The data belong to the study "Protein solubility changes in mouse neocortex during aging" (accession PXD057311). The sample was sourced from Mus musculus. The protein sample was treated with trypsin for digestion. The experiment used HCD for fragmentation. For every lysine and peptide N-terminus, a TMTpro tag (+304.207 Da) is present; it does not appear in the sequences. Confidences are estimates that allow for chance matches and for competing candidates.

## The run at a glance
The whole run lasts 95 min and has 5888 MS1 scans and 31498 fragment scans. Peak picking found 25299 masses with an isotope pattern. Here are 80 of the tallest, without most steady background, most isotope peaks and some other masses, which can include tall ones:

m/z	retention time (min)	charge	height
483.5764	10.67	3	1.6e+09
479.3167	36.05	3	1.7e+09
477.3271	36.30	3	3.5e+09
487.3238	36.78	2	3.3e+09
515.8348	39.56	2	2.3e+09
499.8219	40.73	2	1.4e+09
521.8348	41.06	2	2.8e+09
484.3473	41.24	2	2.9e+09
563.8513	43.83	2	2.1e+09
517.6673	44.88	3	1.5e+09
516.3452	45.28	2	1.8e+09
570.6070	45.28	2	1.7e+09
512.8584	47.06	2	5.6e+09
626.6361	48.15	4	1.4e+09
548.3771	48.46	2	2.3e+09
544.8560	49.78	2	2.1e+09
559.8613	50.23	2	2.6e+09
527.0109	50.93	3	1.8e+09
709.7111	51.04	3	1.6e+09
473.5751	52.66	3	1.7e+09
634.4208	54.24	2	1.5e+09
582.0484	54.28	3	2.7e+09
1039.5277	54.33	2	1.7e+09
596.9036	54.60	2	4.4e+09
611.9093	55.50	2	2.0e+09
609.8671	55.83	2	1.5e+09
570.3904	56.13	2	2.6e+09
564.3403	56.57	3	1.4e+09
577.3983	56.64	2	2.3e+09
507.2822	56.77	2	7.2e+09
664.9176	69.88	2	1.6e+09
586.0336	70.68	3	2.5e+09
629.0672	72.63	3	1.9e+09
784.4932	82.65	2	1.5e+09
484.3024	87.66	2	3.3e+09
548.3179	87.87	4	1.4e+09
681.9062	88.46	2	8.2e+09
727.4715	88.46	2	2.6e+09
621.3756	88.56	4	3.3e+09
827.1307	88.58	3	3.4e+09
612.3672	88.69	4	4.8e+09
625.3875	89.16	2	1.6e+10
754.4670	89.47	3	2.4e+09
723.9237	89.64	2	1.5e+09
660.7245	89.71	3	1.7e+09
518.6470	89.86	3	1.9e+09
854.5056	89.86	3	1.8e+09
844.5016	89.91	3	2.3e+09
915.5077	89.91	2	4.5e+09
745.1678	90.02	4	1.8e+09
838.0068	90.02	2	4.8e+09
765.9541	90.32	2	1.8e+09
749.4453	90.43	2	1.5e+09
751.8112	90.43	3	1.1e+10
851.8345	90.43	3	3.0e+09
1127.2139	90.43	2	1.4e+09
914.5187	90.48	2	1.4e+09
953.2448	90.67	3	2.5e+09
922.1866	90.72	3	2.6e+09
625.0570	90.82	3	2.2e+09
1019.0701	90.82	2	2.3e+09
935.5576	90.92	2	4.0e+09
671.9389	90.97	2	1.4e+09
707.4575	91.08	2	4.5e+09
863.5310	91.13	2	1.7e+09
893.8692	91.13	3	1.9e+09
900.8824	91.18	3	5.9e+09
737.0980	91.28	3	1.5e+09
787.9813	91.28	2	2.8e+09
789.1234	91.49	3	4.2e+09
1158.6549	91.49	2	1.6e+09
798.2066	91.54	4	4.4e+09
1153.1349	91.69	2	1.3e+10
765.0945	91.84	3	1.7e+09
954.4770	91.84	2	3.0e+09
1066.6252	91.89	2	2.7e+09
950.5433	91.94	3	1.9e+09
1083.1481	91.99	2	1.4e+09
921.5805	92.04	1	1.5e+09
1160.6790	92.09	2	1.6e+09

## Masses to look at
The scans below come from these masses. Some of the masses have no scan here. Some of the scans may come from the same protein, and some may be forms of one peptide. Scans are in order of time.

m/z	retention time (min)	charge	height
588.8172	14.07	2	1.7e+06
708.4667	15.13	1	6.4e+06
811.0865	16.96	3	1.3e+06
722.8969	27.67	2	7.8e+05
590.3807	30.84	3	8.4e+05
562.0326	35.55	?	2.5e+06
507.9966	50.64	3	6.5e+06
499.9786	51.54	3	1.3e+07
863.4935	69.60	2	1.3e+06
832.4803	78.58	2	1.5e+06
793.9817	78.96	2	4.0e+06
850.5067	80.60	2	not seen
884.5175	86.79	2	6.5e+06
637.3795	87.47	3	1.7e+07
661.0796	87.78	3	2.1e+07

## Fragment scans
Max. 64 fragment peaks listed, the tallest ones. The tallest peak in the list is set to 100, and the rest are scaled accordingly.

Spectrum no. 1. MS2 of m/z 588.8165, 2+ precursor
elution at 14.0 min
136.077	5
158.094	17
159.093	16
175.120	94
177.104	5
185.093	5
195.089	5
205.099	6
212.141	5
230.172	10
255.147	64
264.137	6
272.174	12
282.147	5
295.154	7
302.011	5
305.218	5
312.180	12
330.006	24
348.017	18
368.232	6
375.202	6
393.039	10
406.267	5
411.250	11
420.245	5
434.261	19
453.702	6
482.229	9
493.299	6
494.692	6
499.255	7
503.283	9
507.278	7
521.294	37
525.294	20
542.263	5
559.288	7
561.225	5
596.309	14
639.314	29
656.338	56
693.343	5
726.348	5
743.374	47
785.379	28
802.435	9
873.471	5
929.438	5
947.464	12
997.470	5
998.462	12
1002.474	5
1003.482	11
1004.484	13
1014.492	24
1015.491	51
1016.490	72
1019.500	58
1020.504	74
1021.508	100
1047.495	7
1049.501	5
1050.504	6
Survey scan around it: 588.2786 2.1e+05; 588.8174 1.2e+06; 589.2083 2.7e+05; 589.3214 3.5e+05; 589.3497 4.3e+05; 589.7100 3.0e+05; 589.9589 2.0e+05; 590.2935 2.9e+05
Peak labels: y1 at 175.120, y3 at 375.202, y5 at 559.288, y6 at 656.338, y7 at 743.374, b1 at 434.261, b2 at 521.294, b5 at 802.435, b6 at 873.471, y1-NH3 at 158.094, y5-NH3 at 542.263, y6-NH3 at 639.314, y7-NH3 at 726.348, b2-H2O at 503.283, a1 at 406.267, a2 at 493.299, int(SPP-H2O) at 264.137, int(SPP) at 282.147, int(PPSAE) at 482.229, whole tag at 305.218
Ranked matches:
* ESPPSAER (prob. 99%)
Protein: Tensin-3 (Tns3, Q5SSZ5)

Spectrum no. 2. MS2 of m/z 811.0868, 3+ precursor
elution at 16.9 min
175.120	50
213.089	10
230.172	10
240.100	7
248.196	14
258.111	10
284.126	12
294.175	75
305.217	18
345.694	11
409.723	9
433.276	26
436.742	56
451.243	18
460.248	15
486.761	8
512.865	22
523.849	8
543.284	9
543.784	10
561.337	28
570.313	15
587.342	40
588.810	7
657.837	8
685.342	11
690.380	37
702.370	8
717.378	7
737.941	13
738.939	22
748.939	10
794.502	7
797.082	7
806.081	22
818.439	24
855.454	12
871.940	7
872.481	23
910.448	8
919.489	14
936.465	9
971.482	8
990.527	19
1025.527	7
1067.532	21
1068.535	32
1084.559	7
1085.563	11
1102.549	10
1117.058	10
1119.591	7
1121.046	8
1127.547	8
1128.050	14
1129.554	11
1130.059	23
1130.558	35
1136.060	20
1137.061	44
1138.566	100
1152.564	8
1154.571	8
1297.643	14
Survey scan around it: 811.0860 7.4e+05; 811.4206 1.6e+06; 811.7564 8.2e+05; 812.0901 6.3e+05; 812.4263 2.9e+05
Peak labels: y1 at 175.120, y4 at 587.342, y4(2+) at 294.175, y5 at 702.370, y7 at 872.481, y7(2+) at 436.742, y9 at 1084.559, b1 at 433.276, b2 at 561.337, b3 at 690.380, b4 at 818.439, b5 at 919.489, b6 at 990.527, y4-NH3 at 570.313, y5-NH3 at 685.342, y7-NH3 at 855.454, y9-NH3 at 1067.532, y10-NH3 at 1138.566, int(PD) at 213.089, int(QE-H2O) at 240.100, int(QE) at 258.111, int(APD) at 284.126, whole tag at 305.217
Ranked matches:
* QQEQTAQGTAPDAVDQQRR (prob. 99%)
Protein: Lipopolysaccharide-responsive and beige-like anchor protein (Lrba, Q9ESE1)

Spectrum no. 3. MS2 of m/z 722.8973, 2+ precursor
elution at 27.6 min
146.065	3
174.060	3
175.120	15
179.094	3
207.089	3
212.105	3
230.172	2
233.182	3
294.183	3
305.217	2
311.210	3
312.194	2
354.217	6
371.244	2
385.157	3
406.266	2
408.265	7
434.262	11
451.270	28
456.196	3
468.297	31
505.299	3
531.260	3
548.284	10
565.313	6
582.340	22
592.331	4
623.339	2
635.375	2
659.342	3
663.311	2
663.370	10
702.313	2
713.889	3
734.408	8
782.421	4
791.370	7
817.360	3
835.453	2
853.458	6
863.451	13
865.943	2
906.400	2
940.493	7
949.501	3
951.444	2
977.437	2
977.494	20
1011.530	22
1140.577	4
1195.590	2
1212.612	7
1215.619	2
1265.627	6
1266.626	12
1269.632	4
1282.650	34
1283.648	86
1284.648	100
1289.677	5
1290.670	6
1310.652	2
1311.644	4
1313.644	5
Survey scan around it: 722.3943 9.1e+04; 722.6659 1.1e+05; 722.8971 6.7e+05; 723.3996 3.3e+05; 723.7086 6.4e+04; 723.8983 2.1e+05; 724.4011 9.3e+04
Peak labels: y1 at 175.120, y3 at 371.244, y4 at 468.297, y5 at 582.340, y7 at 782.421, y8 at 853.458, y9 at 940.493, y10 at 1011.530, b1 at 434.262, b2 at 505.299, b3 at 592.331, b4 at 663.370, b5 at 734.408, b6 at 863.451, b7 at 977.494, y3-NH3 at 354.217, y4-NH3 at 451.270, y5-NH3 at 565.313, y8-H2O at 835.453, a1 at 406.266, a4 at 635.375, a7 at 949.501, p-H2O(2+) at 713.889, int(PPV) at 294.183, whole tag at 305.217
Ranked matches:
* EASAAENPPVR (prob. 99%)
Protein: Laminin subunit alpha-1 (Lama1, P19137)

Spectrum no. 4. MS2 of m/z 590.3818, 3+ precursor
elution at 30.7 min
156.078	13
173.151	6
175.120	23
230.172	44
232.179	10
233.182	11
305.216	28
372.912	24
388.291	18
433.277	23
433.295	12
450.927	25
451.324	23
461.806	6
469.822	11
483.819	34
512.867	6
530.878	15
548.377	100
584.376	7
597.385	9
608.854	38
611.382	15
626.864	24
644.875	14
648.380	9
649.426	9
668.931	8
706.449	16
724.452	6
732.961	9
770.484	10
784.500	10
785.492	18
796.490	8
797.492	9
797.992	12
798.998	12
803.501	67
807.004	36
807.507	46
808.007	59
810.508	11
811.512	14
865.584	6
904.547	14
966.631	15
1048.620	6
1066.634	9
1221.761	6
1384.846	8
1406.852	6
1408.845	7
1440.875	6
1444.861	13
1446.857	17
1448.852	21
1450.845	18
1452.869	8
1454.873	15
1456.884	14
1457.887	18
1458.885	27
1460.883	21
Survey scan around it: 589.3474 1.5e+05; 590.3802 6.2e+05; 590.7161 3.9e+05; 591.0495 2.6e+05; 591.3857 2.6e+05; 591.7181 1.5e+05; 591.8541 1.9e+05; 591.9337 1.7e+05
Peak labels: y1 at 451.324, y2 at 548.377, y3 at 649.426, y4 at 706.449, y5 at 803.501, y6 at 904.547, y7(2+) at 668.931, b1 at 433.277, b2 at 865.584, b2(2+) at 433.295, b3 at 966.631, b3(2+) at 483.819, b6 at 1221.761, b6(2+) at 611.382, y5-H2O at 785.492, p-H2O(3+) at 584.376, whole tag at 305.216
Ranked matches:
* QKTPGTPK (prob. 99%)
Protein: GRB2-associated and regulator of MAPK protein (Garem1, Q3UFT3)

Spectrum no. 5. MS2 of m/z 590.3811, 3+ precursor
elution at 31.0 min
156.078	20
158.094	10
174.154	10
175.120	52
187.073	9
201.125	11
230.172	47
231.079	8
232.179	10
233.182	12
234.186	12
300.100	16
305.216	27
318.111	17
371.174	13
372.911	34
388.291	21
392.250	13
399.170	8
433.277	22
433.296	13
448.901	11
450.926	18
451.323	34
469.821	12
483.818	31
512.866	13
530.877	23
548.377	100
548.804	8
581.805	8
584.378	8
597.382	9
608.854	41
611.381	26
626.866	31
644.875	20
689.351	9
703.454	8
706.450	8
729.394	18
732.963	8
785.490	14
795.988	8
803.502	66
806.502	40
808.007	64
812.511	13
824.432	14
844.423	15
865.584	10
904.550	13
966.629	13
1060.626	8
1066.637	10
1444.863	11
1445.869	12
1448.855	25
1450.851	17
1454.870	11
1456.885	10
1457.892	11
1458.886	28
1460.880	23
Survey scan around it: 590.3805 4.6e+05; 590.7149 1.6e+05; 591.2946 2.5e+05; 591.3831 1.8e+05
The same precursor as scan 4 and at about the same time. The peaks in common include scan 4's b3, b3(2+), b6(2+), y1, y2, y4, y5 and y6.
Peak labels: y1 at 451.323, y2 at 548.377, y4 at 706.450, y5 at 803.502, y6 at 904.550, b1 at 433.277, b2 at 865.584, b2(2+) at 433.296, b3 at 966.629, b3(2+) at 483.818, b6(2+) at 611.381, y5-H2O at 785.490, p-H2O(3+) at 584.378, whole tag at 305.216
Ranked matches:
* QKTPGTPK (prob. 99%)
Protein: GRB2-associated and regulator of MAPK protein (Garem1, Q3UFT3)

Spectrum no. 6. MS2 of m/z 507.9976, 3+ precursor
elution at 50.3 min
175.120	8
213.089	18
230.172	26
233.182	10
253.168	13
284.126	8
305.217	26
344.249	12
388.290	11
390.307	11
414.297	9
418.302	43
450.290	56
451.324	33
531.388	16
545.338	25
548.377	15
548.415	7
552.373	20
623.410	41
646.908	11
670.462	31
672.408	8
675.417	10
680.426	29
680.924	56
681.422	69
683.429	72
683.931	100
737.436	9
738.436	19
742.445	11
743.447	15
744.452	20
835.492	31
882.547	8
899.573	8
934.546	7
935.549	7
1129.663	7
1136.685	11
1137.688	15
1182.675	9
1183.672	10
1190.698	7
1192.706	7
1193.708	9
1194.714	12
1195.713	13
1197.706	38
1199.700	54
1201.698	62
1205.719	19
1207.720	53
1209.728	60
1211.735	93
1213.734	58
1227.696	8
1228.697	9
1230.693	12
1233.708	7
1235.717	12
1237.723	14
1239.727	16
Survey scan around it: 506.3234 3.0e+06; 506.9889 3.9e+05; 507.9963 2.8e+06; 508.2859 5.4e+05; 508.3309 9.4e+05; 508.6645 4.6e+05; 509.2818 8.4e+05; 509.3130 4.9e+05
Peak labels: y1 at 451.324, y2 at 552.373, y3 at 623.410, y4 at 738.436, y5 at 835.492, b1 at 418.302, b2 at 531.388, b3(2+) at 344.249, b5 at 899.573, b5(2+) at 450.290, b3-NH3 at 670.462, b5-NH3 at 882.547, a1 at 390.307, int(PDA) at 284.126, whole tag at 305.217
Ranked matches:
* ILRPDATK (prob. 99%)
Protein: Epithelial discoidin domain-containing receptor 1 (Ddr1, Q03146)

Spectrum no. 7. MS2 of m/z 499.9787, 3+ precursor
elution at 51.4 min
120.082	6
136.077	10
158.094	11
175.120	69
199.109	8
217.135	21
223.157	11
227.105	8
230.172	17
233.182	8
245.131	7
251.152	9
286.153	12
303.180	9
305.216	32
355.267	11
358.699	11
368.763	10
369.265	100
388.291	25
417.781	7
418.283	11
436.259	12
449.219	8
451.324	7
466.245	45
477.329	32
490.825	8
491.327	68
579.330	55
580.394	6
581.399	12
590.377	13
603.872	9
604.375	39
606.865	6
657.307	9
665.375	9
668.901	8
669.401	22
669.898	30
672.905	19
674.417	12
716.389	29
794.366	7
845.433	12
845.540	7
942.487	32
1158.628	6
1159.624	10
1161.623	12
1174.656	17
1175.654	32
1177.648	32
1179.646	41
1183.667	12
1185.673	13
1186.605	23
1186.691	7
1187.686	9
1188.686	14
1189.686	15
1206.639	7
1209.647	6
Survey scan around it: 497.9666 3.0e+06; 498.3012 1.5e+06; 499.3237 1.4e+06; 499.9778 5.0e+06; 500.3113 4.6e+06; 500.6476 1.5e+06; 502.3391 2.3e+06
Peak labels: y1 at 175.120, y2 at 303.180, b1(2+) at 369.265, b3(2+) at 491.327, y1-NH3 at 158.094, y2-NH3 at 286.153, F immonium at 120.082, whole tag at 305.216
Ranked matches:
* KPFDVQR (prob. 90%)
* KPFASPSR (prob. 5%)
Protein: Nuclear receptor subfamily 2 group C member 2 (Nr2c2, P49117)

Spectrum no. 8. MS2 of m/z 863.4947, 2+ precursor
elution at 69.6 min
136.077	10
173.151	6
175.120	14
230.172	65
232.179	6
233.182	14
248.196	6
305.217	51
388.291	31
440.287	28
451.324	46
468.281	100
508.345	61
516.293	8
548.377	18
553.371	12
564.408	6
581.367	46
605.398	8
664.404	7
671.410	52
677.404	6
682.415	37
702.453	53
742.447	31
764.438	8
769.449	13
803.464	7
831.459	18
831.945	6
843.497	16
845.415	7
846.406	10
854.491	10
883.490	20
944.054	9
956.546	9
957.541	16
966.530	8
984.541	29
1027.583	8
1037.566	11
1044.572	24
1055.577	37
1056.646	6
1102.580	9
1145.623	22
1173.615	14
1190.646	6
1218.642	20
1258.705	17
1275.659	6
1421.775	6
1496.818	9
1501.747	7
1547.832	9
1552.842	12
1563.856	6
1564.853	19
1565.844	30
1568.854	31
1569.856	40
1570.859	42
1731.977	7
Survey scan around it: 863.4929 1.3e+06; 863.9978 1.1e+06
Peak labels: y1 at 451.324, y2 at 508.345, y3 at 671.410, y4 at 742.447, y5 at 843.497, y6 at 957.541, y7 at 1044.572, y8 at 1145.623, y9 at 1258.705, b1 at 468.281, b2 at 581.367, b3 at 682.415, b4 at 769.449, b5 at 883.490, b6 at 984.541, b7 at 1055.577, b8 at 1218.642, b9 at 1275.659, b3-H2O at 664.404, b6-H2O at 966.530, b7-H2O at 1037.566, a1 at 440.287, a2 at 553.371, a6 at 956.546, a7 at 1027.583, a8 at 1190.646, p-H2O(2+) at 854.491, Y immonium at 136.077, whole tag at 305.217
Ranked matches:
* YLTSNTAYGK (prob. 99%)
Protein: Pantothenate kinase 1 (Pank1, Q8K4K6)

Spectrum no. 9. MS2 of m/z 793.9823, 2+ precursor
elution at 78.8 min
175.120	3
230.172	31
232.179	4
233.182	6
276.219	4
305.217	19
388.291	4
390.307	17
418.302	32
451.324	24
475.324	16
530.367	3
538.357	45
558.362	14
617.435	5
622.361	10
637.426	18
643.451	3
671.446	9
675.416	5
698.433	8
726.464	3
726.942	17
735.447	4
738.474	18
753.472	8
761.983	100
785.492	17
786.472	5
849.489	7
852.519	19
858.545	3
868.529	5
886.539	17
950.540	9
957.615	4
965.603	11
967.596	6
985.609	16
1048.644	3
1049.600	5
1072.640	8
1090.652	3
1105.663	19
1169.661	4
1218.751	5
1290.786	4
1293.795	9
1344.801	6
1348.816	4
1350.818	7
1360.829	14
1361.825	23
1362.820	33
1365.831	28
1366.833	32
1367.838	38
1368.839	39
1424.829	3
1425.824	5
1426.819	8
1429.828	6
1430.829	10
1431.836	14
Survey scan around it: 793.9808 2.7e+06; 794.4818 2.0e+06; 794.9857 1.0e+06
Peak labels: y1 at 451.324, y2 at 538.357, y3 at 637.426, y4 at 738.474, y5 at 852.519, y6 at 965.603, y8 at 1169.661, b1 at 418.302, b2 at 475.324, b3 at 622.361, b4 at 735.447, b5 at 849.489, b6 at 950.540, b7 at 1049.600, y7-CH4SO at 1048.644, y8-CH4SO at 1105.663, b3-CH4SO at 558.362, b4-CH4SO at 671.446, b5-CH4SO at 785.492, b6-CH4SO at 886.539, b7-CH4SO at 985.609, b8-CH4SO at 1072.640, a1 at 390.307, p-CH4SO(2+) at 761.983, whole tag at 305.217
Ranked matches:
* LGM[+15.9949]LNTVSK (prob. 99%)
Protein: Endophilin-A3 (Sh3gl3, Q62421)

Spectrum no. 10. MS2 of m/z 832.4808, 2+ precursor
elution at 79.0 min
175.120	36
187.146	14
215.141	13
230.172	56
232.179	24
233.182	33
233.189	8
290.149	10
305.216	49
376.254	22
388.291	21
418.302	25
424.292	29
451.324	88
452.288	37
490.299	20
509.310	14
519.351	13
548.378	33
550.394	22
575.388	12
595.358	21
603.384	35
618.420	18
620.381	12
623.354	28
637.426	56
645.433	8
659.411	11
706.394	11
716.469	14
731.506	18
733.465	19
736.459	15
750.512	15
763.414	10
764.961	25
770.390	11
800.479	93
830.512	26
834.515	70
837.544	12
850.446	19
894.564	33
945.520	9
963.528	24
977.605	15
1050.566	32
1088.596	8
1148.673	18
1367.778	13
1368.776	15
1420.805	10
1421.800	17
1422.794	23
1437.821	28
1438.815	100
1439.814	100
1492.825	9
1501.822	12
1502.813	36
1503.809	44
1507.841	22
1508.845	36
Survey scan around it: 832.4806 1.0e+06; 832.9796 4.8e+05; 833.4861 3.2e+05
Peak labels: y1 at 451.324, y2 at 550.394, y3 at 637.426, y4 at 750.512, y5 at 837.544, y6 at 894.564, b1 at 452.288, b2 at 509.310, b3 at 623.354, b4 at 770.390, y7-CH4SO at 977.605, y9-CH4SO at 1148.673, b4-CH4SO at 706.394, b5-CH4SO at 763.414, b6-CH4SO at 850.446, b7-CH4SO at 963.528, b8-CH4SO at 1050.566, a1 at 424.292, a3 at 595.358, p-CH4SO(2+) at 800.479, whole tag at 305.216
Ranked matches:
* FGNM[+15.9949]GSLSVK (prob. 99%)
Protein: Laminin subunit alpha-1 (Lama1, P19137)

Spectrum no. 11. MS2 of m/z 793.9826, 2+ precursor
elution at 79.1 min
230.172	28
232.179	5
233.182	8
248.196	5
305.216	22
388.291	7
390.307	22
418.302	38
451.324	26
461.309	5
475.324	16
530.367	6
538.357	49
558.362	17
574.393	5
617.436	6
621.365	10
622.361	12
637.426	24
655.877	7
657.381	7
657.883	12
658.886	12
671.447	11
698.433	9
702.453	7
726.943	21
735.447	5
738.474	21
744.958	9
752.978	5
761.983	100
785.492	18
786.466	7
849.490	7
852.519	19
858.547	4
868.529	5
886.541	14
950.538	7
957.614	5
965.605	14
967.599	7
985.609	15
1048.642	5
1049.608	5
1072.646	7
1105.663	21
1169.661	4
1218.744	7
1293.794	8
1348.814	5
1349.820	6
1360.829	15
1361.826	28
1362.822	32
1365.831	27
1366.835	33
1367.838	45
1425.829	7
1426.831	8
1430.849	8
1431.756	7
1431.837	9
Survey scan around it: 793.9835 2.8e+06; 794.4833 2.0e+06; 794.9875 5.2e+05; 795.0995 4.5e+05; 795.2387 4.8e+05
The same precursor as scan 9 and at about the same time. The peaks in common include that scan's b7, y1, y2, y3, y4, y5, y6 and y8.
Peak labels: y1 at 451.324, y2 at 538.357, y3 at 637.426, y4 at 738.474, y5 at 852.519, y6 at 965.605, y8 at 1169.661, b1 at 418.302, b2 at 475.324, b3 at 622.361, b4 at 735.447, b5 at 849.490, b6 at 950.538, b7 at 1049.608, y7-CH4SO at 1048.642, y8-CH4SO at 1105.663, b3-CH4SO at 558.362, b4-CH4SO at 671.447, b5-CH4SO at 785.492, b6-CH4SO at 886.541, b7-CH4SO at 985.609, b8-CH4SO at 1072.646, a1 at 390.307, p-CH4SO(2+) at 761.983, whole tag at 305.216
Ranked matches:
* LGM[+15.9949]LNTVSK (prob. 99%)
Protein: Endophilin-A3 (Sh3gl3, Q62421)

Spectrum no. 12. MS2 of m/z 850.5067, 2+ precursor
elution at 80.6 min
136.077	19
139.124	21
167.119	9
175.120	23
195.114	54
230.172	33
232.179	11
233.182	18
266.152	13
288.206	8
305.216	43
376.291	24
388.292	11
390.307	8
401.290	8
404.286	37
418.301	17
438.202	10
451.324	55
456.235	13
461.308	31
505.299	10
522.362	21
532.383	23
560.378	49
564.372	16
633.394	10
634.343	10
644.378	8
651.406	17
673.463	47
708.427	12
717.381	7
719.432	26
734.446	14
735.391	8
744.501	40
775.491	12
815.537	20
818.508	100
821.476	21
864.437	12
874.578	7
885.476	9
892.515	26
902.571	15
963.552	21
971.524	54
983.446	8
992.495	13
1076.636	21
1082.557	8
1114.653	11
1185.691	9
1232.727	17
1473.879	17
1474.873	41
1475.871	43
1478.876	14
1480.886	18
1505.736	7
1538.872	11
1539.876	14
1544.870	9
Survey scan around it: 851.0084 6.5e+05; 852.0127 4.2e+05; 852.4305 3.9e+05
Peak labels: y1 at 451.324, y2 at 522.362, y3 at 651.406, y5 at 885.476, b1 at 404.286, b2 at 461.308, b3 at 560.378, b4 at 673.463, b5 at 744.501, b6 at 815.537, b7 at 902.571, y3-H2O at 633.394, y4-CH4SO at 734.446, y5-CH4SO at 821.476, y6-CH4SO at 892.515, y7-CH4SO at 963.552, y8-CH4SO at 1076.636, y10-CH4SO at 1232.727, b9-CH4SO at 1114.653, b10-CH4SO at 1185.691, a1 at 376.291, a3 at 532.383, a7 at 874.578, p-CH4SO(2+) at 818.508, whole tag at 305.216
Ranked matches:
* VGVLAASM[+15.9949]EAK (prob. 99%)
Protein: LIM domain and actin-binding protein 1 (Lima1, Q9ERG0)

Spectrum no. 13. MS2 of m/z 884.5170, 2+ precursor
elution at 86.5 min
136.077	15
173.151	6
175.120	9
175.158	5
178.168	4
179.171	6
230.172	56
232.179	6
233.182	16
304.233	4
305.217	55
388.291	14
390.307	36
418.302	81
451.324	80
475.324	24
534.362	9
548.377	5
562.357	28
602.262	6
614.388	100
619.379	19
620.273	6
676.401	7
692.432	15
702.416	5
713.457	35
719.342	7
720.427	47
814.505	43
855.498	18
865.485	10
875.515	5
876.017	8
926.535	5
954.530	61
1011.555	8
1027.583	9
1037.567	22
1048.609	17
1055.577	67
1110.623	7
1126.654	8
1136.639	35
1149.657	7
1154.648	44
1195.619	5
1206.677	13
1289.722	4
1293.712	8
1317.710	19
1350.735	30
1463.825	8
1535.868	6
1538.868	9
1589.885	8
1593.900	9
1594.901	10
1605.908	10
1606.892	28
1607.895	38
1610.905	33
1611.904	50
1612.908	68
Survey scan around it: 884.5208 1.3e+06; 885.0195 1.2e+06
Peak labels: y1 at 451.324, y2 at 614.388, y3 at 713.457, y4 at 814.505, y6 at 1048.609, y7 at 1149.657, y8 at 1206.677, y9 at 1293.712, y10 at 1350.735, b1 at 418.302, b2 at 475.324, b3 at 562.357, b4 at 619.379, b5 at 720.427, b7 at 954.530, b8 at 1055.577, b9 at 1154.648, b10 at 1317.710, b5-H2O at 702.416, b6-H2O at 865.485, b8-H2O at 1037.567, b9-H2O at 1136.639, a1 at 390.307, a3 at 534.362, a5 at 692.432, a7 at 926.535, a8 at 1027.583, a9 at 1126.654, a10 at 1289.722, p-H2O(2+) at 875.515, Y immonium at 136.077, whole tag at 305.217, p-H2O(2+) iso1 at 876.017
Ranked matches:
* LGSGTYATVYK (prob. 99%)
Protein: Serine/threonine-protein kinase ULK3 (Ulk3, Q3U3Q1)

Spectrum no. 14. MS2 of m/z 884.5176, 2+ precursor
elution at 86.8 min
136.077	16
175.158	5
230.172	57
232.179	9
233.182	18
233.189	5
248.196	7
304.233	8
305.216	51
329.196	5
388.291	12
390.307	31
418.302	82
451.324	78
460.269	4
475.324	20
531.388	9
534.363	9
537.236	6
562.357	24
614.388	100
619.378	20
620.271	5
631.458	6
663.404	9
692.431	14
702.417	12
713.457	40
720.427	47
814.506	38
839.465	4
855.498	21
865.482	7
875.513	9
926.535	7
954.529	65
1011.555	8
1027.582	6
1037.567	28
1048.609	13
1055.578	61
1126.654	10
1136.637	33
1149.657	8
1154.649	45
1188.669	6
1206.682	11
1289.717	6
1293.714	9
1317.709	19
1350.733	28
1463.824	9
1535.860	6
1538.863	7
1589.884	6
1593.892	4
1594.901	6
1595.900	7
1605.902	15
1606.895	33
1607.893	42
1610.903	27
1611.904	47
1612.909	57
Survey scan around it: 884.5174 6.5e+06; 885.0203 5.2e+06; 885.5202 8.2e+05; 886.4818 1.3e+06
Same precursor as scan 13 and at about the same time. Recurring here: that scan's y2, y3, y4, y6, y7, y8, y9 and y10.
Peak labels: y1 at 451.324, y2 at 614.388, y3 at 713.457, y4 at 814.506, y6 at 1048.609, y7 at 1149.657, y8 at 1206.682, y9 at 1293.714, y10 at 1350.733, b1 at 418.302, b2 at 475.324, b3 at 562.357, b4 at 619.378, b5 at 720.427, b7 at 954.529, b8 at 1055.578, b9 at 1154.649, b10 at 1317.709, y8-H2O at 1188.669, b5-H2O at 702.417, b6-H2O at 865.482, b8-H2O at 1037.567, b9-H2O at 1136.637, a1 at 390.307, a3 at 534.363, a5 at 692.431, a7 at 926.535, a8 at 1027.582, a9 at 1126.654, a10 at 1289.717, p-H2O(2+) at 875.513, Y immonium at 136.077, whole tag at 305.216
Ranked matches:
* LGSGTYATVYK (prob. 99%)
Protein: Serine/threonine-protein kinase ULK3 (Ulk3, Q3U3Q1)

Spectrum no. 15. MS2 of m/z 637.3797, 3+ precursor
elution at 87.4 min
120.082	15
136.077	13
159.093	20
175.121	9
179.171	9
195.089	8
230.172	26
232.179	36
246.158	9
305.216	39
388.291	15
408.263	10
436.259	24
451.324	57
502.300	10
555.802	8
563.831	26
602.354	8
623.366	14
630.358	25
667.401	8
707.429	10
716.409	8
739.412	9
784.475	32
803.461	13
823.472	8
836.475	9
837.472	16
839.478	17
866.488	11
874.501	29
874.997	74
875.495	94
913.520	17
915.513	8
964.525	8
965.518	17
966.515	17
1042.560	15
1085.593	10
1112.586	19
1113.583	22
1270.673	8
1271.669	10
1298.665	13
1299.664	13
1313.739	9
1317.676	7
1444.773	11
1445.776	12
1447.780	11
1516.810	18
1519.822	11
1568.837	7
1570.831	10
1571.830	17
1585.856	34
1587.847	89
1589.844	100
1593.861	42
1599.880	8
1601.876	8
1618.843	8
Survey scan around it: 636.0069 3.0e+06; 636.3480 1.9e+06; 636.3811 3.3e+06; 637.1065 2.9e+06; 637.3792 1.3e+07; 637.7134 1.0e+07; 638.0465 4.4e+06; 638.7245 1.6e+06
Peak labels: y1 at 451.324, y3 at 784.475, y4 at 913.520, y5 at 1042.560, b1 at 436.259, b4(2+) at 563.831, a1 at 408.263, F immonium at 120.082, W immonium at 159.093, whole tag at 305.216
Ranked matches:
* MKEEFWK (prob. 99%)
Protein: Laminin subunit alpha-1 (Lama1, P19137)

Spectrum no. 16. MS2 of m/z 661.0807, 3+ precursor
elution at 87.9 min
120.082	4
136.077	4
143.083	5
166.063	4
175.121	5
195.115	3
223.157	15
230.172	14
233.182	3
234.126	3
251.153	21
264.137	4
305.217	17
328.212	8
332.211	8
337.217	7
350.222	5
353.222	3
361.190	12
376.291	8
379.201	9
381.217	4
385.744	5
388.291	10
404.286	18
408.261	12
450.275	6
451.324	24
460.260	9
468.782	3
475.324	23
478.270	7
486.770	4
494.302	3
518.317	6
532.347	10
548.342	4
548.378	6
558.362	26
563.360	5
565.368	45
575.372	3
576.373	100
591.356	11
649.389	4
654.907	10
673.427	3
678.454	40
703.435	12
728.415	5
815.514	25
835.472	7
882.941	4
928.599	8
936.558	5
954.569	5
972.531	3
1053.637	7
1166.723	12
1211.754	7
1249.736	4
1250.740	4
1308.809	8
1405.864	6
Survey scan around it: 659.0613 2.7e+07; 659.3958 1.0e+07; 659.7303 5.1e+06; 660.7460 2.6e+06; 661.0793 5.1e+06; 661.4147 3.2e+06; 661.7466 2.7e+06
Peak labels: y1 at 451.324, y2 at 565.368, y3 at 678.454, y4 at 815.514, y4(2+) at 408.261, y5 at 928.599, y8 at 1211.754, y9 at 1308.809, y9(2+) at 654.907, y10 at 1405.864, y10(2+) at 703.435, b1 at 404.286, b2 at 475.324, b3 at 576.373, b4 at 673.427, b7 at 954.569, b8 at 1053.637, b9 at 1166.723, y2-NH3 at 548.342, b3-H2O at 558.362, b7-H2O at 936.558, a1 at 376.291, a3 at 548.378, int(PP) at 195.115, int(LH-CO) at 223.157, int(LH) at 251.153, int(VLH) at 350.222, int(PPPS) at 379.201, int(PPSV) at 381.217, int(PPPSV) at 478.270, int(PPSVL) at 494.302, int(PPPSVL) at 591.356, whole tag at 305.217
Ranked matches:
* VATPPPSVLHLNK (prob. 99%)
Protein: Tensin-3 (Tns3, Q5SSZ5)

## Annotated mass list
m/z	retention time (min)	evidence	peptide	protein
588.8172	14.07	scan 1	ESPPSAER	Tns3
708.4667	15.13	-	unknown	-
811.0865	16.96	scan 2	QQEQTAQGTAPDAVDQQRR	Lrba
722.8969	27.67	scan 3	EASAAENPPVR	Lama1
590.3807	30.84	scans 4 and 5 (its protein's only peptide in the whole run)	QKTPGTPK	Garem1 (rests on one peptide)
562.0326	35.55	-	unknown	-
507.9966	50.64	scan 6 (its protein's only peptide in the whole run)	ILRPDATK	Ddr1 (rests on one peptide)
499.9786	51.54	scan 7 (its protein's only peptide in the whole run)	KPFDVQR	Nr2c2 (rests on one peptide)
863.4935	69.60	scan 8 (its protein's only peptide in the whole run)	YLTSNTAYGK	Pank1 (rests on one peptide)
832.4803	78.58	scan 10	FGNM[+15.9949]GSLSVK	Lama1
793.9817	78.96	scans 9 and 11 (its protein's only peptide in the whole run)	LGM[+15.9949]LNTVSK	Sh3gl3 (rests on one peptide)
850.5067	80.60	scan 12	VGVLAASM[+15.9949]EAK	Lima1
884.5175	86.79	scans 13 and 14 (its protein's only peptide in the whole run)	LGSGTYATVYK	Ulk3 (rests on one peptide)
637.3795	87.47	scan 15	MKEEFWK	Lama1
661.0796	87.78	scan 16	VATPPPSVLHLNK	Tns3

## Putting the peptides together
- Scans 1 and 16: 2 peptides of Tensin-3 (Tns3, Q5SSZ5). These scans cover residues 933-940 and 1207-1219 of its 1440 residues.
- Scans 3, 10 and 15: 3 peptides of Laminin subunit alpha-1 (Lama1, P19137). These scans cover residues 1296-1302 and 2216-2236 of its 3083 residues.